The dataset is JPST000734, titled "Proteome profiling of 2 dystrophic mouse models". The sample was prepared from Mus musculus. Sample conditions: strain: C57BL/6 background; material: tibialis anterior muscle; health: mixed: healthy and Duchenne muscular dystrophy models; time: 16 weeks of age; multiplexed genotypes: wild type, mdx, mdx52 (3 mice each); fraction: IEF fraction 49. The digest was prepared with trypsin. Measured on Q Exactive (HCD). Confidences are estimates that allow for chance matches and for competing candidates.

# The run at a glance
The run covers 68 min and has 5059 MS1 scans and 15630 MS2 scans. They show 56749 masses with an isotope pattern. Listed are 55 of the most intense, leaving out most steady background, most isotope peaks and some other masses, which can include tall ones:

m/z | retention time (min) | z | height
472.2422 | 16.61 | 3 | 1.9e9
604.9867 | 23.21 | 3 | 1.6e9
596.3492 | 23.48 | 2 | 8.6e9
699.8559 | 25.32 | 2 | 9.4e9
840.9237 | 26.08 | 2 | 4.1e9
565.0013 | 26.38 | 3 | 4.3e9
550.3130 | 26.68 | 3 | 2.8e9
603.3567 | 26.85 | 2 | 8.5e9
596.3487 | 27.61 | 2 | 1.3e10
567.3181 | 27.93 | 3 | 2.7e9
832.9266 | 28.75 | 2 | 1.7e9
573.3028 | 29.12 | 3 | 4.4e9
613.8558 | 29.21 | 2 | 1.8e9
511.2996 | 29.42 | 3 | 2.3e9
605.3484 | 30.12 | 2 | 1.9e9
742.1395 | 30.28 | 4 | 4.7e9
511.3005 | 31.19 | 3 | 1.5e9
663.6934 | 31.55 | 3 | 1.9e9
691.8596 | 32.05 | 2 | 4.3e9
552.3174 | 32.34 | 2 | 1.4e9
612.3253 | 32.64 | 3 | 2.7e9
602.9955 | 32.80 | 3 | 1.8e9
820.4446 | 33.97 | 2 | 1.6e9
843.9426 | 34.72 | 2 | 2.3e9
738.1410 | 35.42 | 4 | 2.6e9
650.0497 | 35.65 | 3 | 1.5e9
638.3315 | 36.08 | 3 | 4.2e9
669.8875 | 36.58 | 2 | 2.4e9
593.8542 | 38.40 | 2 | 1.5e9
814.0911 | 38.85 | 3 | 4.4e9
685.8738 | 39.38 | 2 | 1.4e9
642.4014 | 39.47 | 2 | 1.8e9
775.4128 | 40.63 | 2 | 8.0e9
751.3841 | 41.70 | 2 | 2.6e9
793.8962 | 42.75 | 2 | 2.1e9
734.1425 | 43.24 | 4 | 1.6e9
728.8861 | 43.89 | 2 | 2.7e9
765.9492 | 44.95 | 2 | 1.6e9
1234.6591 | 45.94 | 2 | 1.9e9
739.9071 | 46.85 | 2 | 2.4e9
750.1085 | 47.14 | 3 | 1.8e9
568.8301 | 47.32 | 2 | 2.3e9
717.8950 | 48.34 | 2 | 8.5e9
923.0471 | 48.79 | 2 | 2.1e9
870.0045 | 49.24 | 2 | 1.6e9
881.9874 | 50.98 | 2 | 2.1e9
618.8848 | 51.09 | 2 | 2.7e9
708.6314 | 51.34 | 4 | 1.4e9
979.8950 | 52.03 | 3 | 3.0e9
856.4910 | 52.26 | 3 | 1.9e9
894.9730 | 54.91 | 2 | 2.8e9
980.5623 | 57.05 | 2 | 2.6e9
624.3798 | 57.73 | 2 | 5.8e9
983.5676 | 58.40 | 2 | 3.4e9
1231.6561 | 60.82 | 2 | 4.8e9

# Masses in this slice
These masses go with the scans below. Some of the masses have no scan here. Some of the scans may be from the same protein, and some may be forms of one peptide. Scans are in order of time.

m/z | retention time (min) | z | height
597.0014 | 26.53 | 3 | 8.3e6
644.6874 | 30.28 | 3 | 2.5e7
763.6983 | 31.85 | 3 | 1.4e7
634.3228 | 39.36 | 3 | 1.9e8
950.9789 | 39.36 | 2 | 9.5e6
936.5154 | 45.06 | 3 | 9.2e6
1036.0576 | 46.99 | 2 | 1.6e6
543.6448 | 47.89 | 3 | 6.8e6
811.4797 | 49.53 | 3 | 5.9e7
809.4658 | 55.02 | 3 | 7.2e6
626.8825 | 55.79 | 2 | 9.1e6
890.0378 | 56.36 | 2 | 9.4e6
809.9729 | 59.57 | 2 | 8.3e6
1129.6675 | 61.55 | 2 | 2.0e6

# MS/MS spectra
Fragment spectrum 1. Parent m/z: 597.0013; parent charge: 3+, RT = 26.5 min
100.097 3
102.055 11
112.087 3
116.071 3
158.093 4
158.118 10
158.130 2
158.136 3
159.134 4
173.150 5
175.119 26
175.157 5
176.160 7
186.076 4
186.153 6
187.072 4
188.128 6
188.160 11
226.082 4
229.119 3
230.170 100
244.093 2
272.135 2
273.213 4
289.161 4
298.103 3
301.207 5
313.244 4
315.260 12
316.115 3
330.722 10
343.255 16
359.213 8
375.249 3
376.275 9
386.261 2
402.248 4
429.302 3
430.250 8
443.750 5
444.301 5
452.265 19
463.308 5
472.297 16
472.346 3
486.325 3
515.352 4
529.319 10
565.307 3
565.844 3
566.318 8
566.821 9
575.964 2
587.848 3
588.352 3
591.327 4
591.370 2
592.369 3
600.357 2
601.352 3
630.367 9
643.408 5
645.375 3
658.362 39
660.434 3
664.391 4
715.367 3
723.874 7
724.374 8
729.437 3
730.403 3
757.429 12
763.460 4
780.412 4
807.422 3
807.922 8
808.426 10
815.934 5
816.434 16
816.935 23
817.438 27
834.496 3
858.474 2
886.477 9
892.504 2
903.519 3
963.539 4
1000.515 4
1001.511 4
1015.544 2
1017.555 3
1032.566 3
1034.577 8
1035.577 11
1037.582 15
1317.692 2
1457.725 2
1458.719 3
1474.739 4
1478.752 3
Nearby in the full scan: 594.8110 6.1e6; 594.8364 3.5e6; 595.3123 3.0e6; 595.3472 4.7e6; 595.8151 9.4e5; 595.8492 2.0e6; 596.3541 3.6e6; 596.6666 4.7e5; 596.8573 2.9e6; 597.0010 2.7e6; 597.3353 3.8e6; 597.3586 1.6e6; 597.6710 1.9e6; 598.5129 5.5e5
Peak annotations: 175.119 y1, 660.434 y3, 330.722 y3²⁺, 903.519 y5, 452.265 y5²⁺, 1032.566 y6, 566.318 y7²⁺, 1317.692 y9, 723.874 y10²⁺, 343.255 b1, 472.297 b2, 529.319 b3, 658.362 b4, 757.429 b5, 886.477 b6, 1000.515 b7, 158.093 y1-NH3, 515.352 y2-NH3, 643.408 y3-NH3, 443.750 y5-NH3²⁺, 1015.544 y6-NH3, 715.367 y10-NH3²⁺, 315.260 a1, 444.301 a2, 630.367 a4, 729.437 a5, 858.474 a6, 591.327 parent-NH3³⁺, 298.103 internal EGE-H2O, 316.115 internal EGE, 102.055 Imm-E, 112.087 Imm-R-NH3, 230.170 intact tag, 566.821 y7²⁺ M+1, 724.374 y10²⁺ M+1, 1001.511 b7 M+1
Match: [TMT6plex]-LEGEVENEQK[TMT6plex]R
Est. probability: 99%

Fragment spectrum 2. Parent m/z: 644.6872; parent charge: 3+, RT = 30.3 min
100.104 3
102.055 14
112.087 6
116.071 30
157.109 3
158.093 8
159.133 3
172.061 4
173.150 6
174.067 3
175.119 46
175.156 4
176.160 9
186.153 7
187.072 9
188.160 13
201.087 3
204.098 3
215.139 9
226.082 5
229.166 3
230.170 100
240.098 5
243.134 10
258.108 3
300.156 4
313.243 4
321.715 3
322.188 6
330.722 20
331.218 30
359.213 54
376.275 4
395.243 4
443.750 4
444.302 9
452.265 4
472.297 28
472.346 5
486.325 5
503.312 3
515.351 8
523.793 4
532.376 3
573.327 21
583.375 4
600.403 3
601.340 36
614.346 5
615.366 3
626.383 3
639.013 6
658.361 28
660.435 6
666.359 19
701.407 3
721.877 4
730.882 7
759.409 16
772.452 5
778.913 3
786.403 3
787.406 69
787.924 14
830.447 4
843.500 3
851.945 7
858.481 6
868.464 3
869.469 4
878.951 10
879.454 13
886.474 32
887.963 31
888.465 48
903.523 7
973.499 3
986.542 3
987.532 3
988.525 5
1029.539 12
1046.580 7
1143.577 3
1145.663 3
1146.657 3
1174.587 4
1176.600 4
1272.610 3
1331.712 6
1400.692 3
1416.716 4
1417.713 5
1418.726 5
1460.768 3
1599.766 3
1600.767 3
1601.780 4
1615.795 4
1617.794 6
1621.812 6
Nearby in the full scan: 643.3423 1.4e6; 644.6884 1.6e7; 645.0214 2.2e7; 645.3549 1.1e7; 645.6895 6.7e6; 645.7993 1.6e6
Relative to scan 1, this peptide measures about 143.06 Da heavier. Recurring here: that scan's y1, y3, y3²⁺, y5 and y5²⁺. Moved by the same mass: scan 1's b6 to 1029.539 (b7 here), b7 to 1143.577 (b8 here), y9 to 1460.768 (y10 here).
Peak annotations: 175.119 y1, 532.376 y2, 660.435 y3, 330.722 y3²⁺, 395.243 y4²⁺, 903.523 y5, 452.265 y5²⁺, 1046.580 y6, 523.793 y6²⁺, 573.327 y7²⁺, 1331.712 y9, 666.359 y9²⁺, 1460.768 y10, 730.882 y10²⁺, 359.213 b1, 472.297 b2, 601.340 b3, 658.361 b4, 787.406 b5, 886.474 b6, 1029.539 b7, 1143.577 b8, 1272.610 b9, 157.109 y1-H2O, 158.093 y1-NH3, 515.351 y2-NH3, 772.452 y4-NH3, 443.750 y5-NH3²⁺, 721.877 y10-H2O²⁺, 778.913 y11-NH3²⁺, 868.464 b6-H2O, 331.218 a1, 444.302 a2, 759.409 a5, 858.481 a6, 639.013 parent-NH3³⁺, 187.072 internal EG, 215.139 internal LE-CO, 240.098 internal E[Methyl]N-H2O, 243.134 internal LE, 258.108 internal E[Methyl]N, 300.156 internal LEG, 486.325 internal QK[TMT6plex], 615.366 internal EQK[TMT6plex], 102.055 Imm-E, 112.087 Imm-R-NH3, 230.170 intact tag
Match: [TMT6plex]-ELEGEVE[Methyl]NEQK[TMT6plex]R
Est. probability: 90%

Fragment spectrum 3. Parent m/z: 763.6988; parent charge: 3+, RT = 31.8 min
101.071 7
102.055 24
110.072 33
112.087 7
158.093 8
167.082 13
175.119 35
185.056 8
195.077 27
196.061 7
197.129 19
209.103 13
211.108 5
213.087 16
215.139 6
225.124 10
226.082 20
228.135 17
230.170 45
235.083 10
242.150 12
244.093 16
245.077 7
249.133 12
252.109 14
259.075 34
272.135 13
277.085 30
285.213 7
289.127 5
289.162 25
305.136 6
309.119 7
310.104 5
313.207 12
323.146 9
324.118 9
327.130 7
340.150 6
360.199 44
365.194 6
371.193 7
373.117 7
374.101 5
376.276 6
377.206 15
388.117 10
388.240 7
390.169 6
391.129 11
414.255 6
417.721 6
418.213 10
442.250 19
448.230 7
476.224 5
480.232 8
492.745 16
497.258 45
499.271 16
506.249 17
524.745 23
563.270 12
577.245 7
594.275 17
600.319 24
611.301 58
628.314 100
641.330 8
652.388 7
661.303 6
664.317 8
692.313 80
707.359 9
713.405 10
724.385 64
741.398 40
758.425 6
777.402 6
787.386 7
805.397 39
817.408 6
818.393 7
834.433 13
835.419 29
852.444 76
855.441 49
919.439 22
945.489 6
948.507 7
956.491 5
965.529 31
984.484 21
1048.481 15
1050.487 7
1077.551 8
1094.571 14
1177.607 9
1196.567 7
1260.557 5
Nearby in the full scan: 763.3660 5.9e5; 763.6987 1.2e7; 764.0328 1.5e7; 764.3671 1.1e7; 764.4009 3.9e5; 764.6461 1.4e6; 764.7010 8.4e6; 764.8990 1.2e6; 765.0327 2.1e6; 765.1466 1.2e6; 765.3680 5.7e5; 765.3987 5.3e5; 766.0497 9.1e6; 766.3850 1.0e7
Peak annotations: none
Match: unidentified

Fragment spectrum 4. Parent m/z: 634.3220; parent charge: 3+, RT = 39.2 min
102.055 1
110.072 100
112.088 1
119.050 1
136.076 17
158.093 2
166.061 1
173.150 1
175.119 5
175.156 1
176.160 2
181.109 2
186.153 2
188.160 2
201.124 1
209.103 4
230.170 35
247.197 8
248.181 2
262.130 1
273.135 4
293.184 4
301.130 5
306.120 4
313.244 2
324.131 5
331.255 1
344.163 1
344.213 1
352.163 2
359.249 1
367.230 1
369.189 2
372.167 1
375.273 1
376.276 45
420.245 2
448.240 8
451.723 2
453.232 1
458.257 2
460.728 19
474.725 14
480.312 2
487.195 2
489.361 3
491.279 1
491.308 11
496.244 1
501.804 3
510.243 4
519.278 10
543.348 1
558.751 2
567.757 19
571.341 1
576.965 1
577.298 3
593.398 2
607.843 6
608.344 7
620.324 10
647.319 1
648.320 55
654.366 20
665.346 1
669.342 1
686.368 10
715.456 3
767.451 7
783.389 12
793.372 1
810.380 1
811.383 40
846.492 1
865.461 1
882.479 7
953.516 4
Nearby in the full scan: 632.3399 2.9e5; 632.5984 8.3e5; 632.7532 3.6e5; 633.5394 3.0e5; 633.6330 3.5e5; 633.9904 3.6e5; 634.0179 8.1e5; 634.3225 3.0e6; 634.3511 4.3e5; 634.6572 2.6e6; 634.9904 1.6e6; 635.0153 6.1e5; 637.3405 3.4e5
Peak annotations: 376.276 y1, 491.308 y2, 654.366 y3, 767.451 y4, 882.479 y5, 953.516 y6, 448.240 b1, 519.278 b2, 648.320 b3, 811.383 b4, 474.725 b5²⁺, 510.243 b6²⁺, 567.757 b7²⁺, 359.249 y1-NH3, 793.372 b4-H2O, 558.751 b7-H2O²⁺, 420.245 a1, 491.279 a2, 620.324 a3, 783.389 a4, 181.109 internal HA-CO, 209.103 internal HA, 273.135 internal YH-CO, 301.130 internal YH, 324.131 internal HAD, 372.167 internal YHA, 487.195 internal YHAD, 102.055 Imm-E, 110.072 Imm-H, 136.076 Imm-Y, 230.170 intact tag
Match: [TMT6plex]-W[Dioxidation]AEYHADIYDK[TMT6plex]
Est. probability: 90%

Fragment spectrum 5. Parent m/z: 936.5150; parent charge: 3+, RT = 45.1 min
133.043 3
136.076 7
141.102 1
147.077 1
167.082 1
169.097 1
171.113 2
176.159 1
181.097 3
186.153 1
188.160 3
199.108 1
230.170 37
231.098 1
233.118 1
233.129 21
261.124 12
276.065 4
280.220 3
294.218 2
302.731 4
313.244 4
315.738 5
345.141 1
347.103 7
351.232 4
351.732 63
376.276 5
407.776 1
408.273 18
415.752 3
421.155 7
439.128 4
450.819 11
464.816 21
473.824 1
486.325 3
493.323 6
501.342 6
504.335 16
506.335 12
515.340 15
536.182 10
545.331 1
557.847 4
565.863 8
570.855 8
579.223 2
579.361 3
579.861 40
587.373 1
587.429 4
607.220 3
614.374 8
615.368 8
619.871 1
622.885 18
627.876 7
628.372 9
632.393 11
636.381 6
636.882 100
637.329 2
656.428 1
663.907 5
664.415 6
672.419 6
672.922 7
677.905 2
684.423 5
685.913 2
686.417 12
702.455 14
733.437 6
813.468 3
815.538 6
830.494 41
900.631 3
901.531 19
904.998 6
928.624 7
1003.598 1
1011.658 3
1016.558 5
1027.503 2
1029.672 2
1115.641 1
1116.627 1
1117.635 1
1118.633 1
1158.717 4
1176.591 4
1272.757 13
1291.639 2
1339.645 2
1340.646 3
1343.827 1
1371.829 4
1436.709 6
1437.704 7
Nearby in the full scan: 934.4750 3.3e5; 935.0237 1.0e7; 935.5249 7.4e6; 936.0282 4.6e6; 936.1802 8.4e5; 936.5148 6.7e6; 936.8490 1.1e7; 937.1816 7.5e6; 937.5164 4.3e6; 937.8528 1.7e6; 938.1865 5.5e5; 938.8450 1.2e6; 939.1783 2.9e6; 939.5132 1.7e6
Peak annotations: 147.077 y1, 504.335 y2, 632.393 y3, 733.437 y4, 830.494 y5, 415.752 y5²⁺, 901.531 y6, 1016.558 y7, 1176.591 y8, 1339.645 y9, 1436.709 y10, 587.429 b1, 294.218 b1²⁺, 702.455 b2, 351.732 b2²⁺, 815.538 b3, 408.273 b3²⁺, 928.624 b4, 464.816 b4²⁺, 1029.672 b5, 515.340 b5²⁺, 1158.717 b6, 579.861 b6²⁺, 1272.757 b7, 636.882 b7²⁺, 1371.829 b8, 686.417 b8²⁺, 486.325 y2-H2O, 615.368 y3-NH3, 813.468 y5-NH3, 1011.658 b5-H2O, 506.335 b5-H2O²⁺, 570.855 b6-H2O²⁺, 627.876 b7-H2O²⁺, 628.372 b7-NH3²⁺, 677.905 b8-NH3²⁺, 900.631 a4, 1343.827 a8, 141.102 internal AP-CO, 169.097 internal AP, 171.113 internal PT-CO, 181.097 internal PT-H2O, 199.108 internal PT, 231.098 internal TE, 233.129 internal PY-CO, 261.124 internal PY, 276.065 internal C[Carbamidomethyl]D, 345.141 internal TEN, 347.103 internal C[Carbamidomethyl]DA, 421.155 internal PYC[Carbamidomethyl], 439.128 internal YC[Carbamidomethyl]D, 536.182 internal PYC[Carbamidomethyl]D, 587.373 internal TQK[TMT6plex], 607.220 internal PYC[Carbamidomethyl]DA, 684.423 internal PTQK[TMT6plex], 133.043 Imm-C(cam), 136.076 Imm-Y, 230.170 intact tag, 1340.646 y9 M+1, 1437.704 y10 M+1
Match: [TMT6plex]-K[TMT6plex]DLLTENVPYC[Carbamidomethyl]DAPTQK[TMT6plex]Q
Est. probability: 99%

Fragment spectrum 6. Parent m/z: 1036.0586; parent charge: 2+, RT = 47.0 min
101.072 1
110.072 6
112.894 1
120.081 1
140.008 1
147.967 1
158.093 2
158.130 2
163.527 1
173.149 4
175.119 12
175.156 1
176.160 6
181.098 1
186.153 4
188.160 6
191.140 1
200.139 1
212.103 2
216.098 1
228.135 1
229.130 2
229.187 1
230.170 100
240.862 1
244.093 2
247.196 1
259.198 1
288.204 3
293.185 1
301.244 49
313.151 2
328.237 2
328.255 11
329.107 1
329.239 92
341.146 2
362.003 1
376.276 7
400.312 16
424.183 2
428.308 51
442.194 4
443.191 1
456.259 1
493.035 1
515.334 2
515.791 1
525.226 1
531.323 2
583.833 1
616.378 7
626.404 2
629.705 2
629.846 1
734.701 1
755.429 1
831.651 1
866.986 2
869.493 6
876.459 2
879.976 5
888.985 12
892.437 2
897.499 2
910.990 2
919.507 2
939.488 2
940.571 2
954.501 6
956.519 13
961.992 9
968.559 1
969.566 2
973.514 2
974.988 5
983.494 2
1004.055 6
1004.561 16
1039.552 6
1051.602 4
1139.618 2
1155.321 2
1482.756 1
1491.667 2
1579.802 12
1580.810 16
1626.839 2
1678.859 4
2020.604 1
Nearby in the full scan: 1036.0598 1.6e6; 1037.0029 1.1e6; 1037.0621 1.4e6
Peak annotations: 175.119 y1, 288.204 y2, 515.334 y4, 616.378 y5, 956.519 y9, 329.239 b1, 428.308 b2, 626.404 b4, 869.493 b6, 968.559 b7, 158.093 y1-NH3, 939.488 y9-NH3, 1039.552 y10-CH4SO, 1482.756 y14-CH4SO, 1579.802 y15-CH4SO, 1051.602 b8-CH4SO, 301.244 a1, 400.312 a2, 940.571 a7, 1004.055 parent-CH4SO²⁺, 200.139 internal LN-CO, 212.103 internal PGG, 216.098 internal TN, 228.135 internal LN, 244.093 internal NE, 313.151 internal PTN, 341.146 internal PGGE, 442.194 internal PTNE, 230.170 intact tag, 1580.810 y15-CH4SO M+1
Match: [TMT6plex]-VVPTNEVM[Oxidation]PGGETLNLR
Est. probability: 99%

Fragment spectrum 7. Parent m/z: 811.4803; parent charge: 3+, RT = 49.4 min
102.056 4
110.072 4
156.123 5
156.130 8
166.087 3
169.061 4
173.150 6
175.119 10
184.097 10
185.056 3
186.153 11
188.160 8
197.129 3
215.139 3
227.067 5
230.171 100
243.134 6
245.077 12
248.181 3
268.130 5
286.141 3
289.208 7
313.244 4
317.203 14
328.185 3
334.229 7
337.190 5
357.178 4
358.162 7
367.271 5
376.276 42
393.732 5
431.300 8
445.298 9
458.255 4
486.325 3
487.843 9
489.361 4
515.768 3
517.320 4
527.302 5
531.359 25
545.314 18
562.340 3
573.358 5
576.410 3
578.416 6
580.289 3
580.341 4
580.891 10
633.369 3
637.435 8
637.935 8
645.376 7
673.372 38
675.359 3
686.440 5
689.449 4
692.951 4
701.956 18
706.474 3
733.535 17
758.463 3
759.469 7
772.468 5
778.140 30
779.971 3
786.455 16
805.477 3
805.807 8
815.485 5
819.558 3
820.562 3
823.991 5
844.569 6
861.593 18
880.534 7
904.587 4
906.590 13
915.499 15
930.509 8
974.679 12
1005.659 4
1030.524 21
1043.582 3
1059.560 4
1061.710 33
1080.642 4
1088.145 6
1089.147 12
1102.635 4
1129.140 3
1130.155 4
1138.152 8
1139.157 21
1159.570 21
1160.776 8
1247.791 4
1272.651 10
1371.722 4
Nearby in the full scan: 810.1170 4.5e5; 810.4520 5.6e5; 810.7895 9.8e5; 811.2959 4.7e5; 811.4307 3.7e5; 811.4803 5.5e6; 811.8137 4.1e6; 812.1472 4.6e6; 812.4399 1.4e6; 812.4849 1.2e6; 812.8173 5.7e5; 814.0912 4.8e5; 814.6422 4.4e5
Peak annotations: 376.276 y1, 733.535 y2, 367.271 y2²⁺, 861.593 y3, 431.300 y3²⁺, 974.679 y4, 487.843 y4²⁺, 1061.710 y5, 531.359 y5²⁺, 1160.776 y6, 580.891 y6²⁺, 637.435 y7²⁺, 701.956 y8²⁺, 759.469 y9²⁺, 823.991 y10²⁺, 880.534 y11²⁺, 317.203 b1, 545.314 b2, 673.372 b3, 337.190 b3²⁺, 786.455 b4, 393.732 b4²⁺, 915.499 b5, 458.255 b5²⁺, 1030.524 b6, 515.768 b6²⁺, 1159.570 b7, 580.289 b7²⁺, 1272.651 b8, 1371.722 b9, 844.569 y3-NH3, 692.951 y8-H2O²⁺, 815.485 y10-NH3²⁺, 527.302 b2-H2O, 328.185 b3-H2O²⁺, 289.208 a1, 517.320 a2, 645.376 a3, 758.463 a4, 805.477 parent-H2O³⁺, 805.807 parent-NH3³⁺, 215.139 internal LE-CO, 227.067 internal ED-H2O, 243.134 internal LE, 245.077 internal ED, 357.178 internal K[Succinyl]Q, 358.162 internal LED, 486.325 internal QK[TMT6plex], 686.440 internal SLQK[TMT6plex], 102.056 Imm-E, 230.171 intact tag, 637.935 y7²⁺ M+1
Match: [TMT6plex]-SK[Succinyl]QLEDELVSLQK[TMT6plex]K[TMT6plex]
Est. probability: 90%

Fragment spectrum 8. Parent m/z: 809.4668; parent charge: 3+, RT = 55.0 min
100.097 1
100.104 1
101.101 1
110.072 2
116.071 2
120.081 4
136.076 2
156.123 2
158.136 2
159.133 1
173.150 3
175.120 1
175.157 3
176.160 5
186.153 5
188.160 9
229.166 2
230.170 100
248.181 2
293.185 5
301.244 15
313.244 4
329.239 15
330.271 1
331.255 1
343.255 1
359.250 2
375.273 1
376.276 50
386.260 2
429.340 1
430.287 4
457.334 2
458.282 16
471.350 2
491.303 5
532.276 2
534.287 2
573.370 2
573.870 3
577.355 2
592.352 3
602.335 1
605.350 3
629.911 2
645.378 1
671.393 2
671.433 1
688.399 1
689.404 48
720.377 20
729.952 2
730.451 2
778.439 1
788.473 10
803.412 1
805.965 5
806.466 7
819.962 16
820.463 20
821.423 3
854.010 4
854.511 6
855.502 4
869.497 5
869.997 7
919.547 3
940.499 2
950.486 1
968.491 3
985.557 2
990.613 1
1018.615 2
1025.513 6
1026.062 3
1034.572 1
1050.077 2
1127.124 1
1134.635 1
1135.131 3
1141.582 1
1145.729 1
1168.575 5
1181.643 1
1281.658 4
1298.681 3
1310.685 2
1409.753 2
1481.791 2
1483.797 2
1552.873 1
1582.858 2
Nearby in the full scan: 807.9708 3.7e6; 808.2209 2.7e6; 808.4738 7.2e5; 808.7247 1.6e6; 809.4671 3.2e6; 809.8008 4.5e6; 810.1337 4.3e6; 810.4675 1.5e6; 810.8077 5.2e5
Peak annotations: 376.276 y1, 491.303 y2, 592.352 y3, 689.404 y4, 788.473 y5, 1145.729 y6, 573.370 y6²⁺, 629.911 y7²⁺, 729.952 y9²⁺, 854.010 y11²⁺, 329.239 b1, 458.282 b2, 605.350 b3, 720.377 b4, 821.423 b5, 968.491 b6, 1025.513 b7, 1168.575 b8, 1281.658 b9, 819.962 b10²⁺, 869.497 b11²⁺, 1026.062 b14²⁺, 359.250 y1-NH3, 671.393 y4-H2O, 803.412 b5-H2O, 950.486 b6-H2O, 301.244 a1, 430.287 a2, 577.355 a3, 940.499 a6, 429.340 internal K[TMT6plex]V-CO, 457.334 internal K[TMT6plex]V, 471.350 internal LK[TMT6plex], 671.433 internal GE[Methyl]LK[TMT6plex], 120.081 Imm-F, 230.170 intact tag, 573.870 y6²⁺ M+1, 730.451 y9²⁺ M+1, 820.463 b10²⁺ M+1, 854.511 y11²⁺ M+1, 869.997 b11²⁺ M+1
Match: [TMT6plex]-VEFDTFGE[Methyl]LK[TMT6plex]VPTDK[TMT6plex]
Est. probability: 90%

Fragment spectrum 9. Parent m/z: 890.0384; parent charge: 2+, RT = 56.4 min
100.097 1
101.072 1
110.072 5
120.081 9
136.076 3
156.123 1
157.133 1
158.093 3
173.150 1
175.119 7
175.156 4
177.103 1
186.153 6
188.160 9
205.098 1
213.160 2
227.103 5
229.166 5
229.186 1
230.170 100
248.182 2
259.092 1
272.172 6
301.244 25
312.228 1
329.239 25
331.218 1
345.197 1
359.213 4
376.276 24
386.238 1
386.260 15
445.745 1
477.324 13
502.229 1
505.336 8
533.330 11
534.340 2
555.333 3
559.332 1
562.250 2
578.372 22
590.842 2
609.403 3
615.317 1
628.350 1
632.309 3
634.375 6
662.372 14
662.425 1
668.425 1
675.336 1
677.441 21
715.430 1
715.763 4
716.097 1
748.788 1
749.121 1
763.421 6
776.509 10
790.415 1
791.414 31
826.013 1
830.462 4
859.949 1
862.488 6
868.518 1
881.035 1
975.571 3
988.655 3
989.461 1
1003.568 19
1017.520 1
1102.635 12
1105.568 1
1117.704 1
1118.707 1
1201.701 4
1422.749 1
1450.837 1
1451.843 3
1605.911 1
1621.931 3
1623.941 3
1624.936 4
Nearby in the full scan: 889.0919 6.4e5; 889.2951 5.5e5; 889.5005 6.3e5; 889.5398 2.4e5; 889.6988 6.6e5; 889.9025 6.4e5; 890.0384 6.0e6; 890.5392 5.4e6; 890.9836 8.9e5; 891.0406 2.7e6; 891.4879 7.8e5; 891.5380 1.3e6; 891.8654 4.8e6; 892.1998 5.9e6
Peak annotations: 376.276 y1, 477.324 y2, 578.372 y3, 677.441 y4, 776.509 y5, 988.655 y7, 1117.704 y8, 1450.837 y11, 329.239 b1, 386.260 b2, 533.330 b3, 662.372 b4, 791.414 b5, 1003.568 b7, 1102.635 b8, 1201.701 b9, 301.244 a1, 505.336 a3, 634.375 a4, 763.421 a5, 975.571 a7, 881.035 parent-H2O²⁺, 177.103 internal GF-CO, 205.098 internal GF, 213.160 internal VI, 259.092 internal EE, 312.228 internal VIV, 120.081 Imm-F, 230.170 intact tag, 1118.707 y8 M+1
Match: [TMT6plex]-VGFEEVIVVTTK[TMT6plex]
Est. probability: 99%

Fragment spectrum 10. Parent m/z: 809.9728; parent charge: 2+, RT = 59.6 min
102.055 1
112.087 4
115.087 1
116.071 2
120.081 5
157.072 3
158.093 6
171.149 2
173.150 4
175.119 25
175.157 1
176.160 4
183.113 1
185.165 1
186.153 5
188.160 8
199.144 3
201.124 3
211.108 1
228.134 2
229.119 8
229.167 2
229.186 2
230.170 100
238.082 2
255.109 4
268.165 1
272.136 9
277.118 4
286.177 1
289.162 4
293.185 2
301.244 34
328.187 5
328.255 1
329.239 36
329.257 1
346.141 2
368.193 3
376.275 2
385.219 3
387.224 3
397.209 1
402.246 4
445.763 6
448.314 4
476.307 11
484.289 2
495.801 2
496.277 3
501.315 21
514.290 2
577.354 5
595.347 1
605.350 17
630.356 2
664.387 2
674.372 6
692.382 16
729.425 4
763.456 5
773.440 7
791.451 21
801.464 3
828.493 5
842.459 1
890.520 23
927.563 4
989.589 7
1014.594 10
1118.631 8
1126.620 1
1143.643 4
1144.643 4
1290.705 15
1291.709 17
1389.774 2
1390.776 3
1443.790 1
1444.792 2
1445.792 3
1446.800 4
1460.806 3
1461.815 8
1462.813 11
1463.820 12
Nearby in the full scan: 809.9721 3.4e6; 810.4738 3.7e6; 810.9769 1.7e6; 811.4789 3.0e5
Peak annotations: 175.119 y1, 289.162 y2, 402.246 y3, 501.315 y4, 630.356 y5, 729.425 y6, 828.493 y7, 927.563 y8, 1014.594 y9, 1143.643 y10, 1290.705 y11, 329.239 b1, 476.307 b2, 605.350 b3, 692.382 b4, 791.451 b5, 890.520 b6, 989.589 b7, 1118.631 b8, 158.093 y1-NH3, 272.136 y2-NH3, 385.219 y3-NH3, 484.289 y4-NH3, 1126.620 y10-NH3, 674.372 b4-H2O, 773.440 b5-H2O, 301.244 a1, 448.314 a2, 577.354 a3, 664.387 a4, 763.456 a5, 801.464 parent-NH3²⁺, 171.149 internal VV-CO, 199.144 internal VV, 201.124 internal VE-CO, 211.108 internal VE-H2O, 228.134 internal LN, 229.119 internal VE, 268.165 internal SVV-H2O, 277.118 internal FE, 286.177 internal SVV, 328.187 internal VVE, 102.055 Imm-E, 112.087 Imm-R-NH3, 120.081 Imm-F, 230.170 intact tag, 1144.643 y10 M+1, 1291.709 y11 M+1
Match: [TMT6plex]-VFESVVVEVLNR
Est. probability: 99%

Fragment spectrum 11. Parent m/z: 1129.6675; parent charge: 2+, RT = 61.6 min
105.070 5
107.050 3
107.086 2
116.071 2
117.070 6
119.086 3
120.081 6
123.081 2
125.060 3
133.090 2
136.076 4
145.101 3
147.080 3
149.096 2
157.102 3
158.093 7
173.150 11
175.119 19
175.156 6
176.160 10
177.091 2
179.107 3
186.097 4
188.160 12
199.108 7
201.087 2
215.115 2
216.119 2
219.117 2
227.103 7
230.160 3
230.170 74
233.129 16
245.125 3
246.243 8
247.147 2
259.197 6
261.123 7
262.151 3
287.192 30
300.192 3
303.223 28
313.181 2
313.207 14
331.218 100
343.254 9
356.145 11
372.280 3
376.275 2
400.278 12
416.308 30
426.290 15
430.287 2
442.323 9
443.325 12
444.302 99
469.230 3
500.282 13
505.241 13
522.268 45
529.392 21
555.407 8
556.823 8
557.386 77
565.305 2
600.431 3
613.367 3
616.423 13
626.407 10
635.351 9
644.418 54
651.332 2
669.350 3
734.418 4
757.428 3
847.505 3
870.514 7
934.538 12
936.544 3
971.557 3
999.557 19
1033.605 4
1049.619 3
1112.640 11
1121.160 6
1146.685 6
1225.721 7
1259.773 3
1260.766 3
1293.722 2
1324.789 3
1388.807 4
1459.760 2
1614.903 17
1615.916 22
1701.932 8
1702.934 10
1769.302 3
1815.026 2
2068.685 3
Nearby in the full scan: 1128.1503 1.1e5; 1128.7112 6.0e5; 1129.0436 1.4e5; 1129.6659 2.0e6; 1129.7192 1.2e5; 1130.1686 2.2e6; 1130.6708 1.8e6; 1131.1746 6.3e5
Peak annotations: 175.119 y1, 262.151 y2, 522.268 y4, 635.351 y5, 734.418 y6, 847.505 y7, 934.538 y8, 1033.605 y9, 1146.685 y10, 1259.773 y11, 1388.807 y12, 1614.903 y14, 1701.932 y15, 1815.026 y16, 331.218 b1, 444.302 b2, 557.386 b3, 644.418 b4, 870.514 b6, 999.557 b7, 1112.640 b8, 1225.721 b9, 1324.789 b10, 158.093 y1-NH3, 245.125 y2-NH3, 505.241 y4-NH3, 426.290 b2-H2O, 626.407 b4-H2O, 303.223 a1, 416.308 a2, 529.392 a3, 616.423 a4, 971.557 a7, 1121.160 parent-NH3²⁺, 199.108 internal PE-CO, 227.103 internal PE, 233.129 internal PY-CO, 261.123 internal PY, 300.192 internal LVS, 356.145 internal PEE, 469.230 internal PEEI, 136.076 Imm-Y, 230.170 intact tag, 1260.766 y11 M+1, 1615.916 y14 M+1, 1702.934 y15 M+1
Match: [TMT6plex]-TLLSPEEILVSIVIPYSR
Est. probability: 99%

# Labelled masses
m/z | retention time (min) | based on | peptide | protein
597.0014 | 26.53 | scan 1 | [TMT6plex]-LEGEVENEQK[TMT6plex]R | Myh1 (or a close relative)
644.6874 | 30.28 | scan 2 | [TMT6plex]-ELEGEVE[Methyl]NEQK[TMT6plex]R | Myh1 (or a close relative)
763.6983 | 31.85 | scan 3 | unassigned | -
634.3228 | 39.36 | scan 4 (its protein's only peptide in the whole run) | [TMT6plex]-W[Dioxidation]AEYHADIYDK[TMT6plex] | Phpt1 (rests on one peptide)
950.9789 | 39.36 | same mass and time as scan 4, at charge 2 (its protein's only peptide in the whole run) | [TMT6plex]-W[Dioxidation]AEYHADIYDK[TMT6plex] | Phpt1 (rests on one peptide)
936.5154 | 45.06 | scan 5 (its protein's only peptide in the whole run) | [TMT6plex]-K[TMT6plex]DLLTENVPYC[Carbamidomethyl]DAPTQK[TMT6plex]Q | Lyrm7 (rests on one peptide)
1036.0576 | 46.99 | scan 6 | [TMT6plex]-VVPTNEVM[Oxidation]PGGETLNLR | Vps13a
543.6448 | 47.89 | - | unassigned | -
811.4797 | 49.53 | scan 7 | [TMT6plex]-SK[Succinyl]QLEDELVSLQK[TMT6plex]K[TMT6plex] | Tpm1
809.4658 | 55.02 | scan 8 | [TMT6plex]-VEFDTFGE[Methyl]LK[TMT6plex]VPTDK[TMT6plex] | Fh
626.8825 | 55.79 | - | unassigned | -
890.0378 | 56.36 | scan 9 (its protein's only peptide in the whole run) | [TMT6plex]-VGFEEVIVVTTK[TMT6plex] | Eif2b3 (rests on one peptide)
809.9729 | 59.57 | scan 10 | [TMT6plex]-VFESVVVEVLNR | Vps13a
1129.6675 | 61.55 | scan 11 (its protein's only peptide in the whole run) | [TMT6plex]-TLLSPEEILVSIVIPYSR | Xdh (rests on one peptide)

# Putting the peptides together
- Scans 1 and 2: 2 peptides of Myosin-1 (Myh1, Q5SX40). These scans cover residues 1828-1839 of its 1942 residues. Each could also come from a close relative.
- Scans 6 and 10: 2 peptides of Intermembrane lipid transfer protein VPS13A (Vps13a, Q5H8C4). These scans cover residues 2-13 and 1702-1718 of its 3166 residues.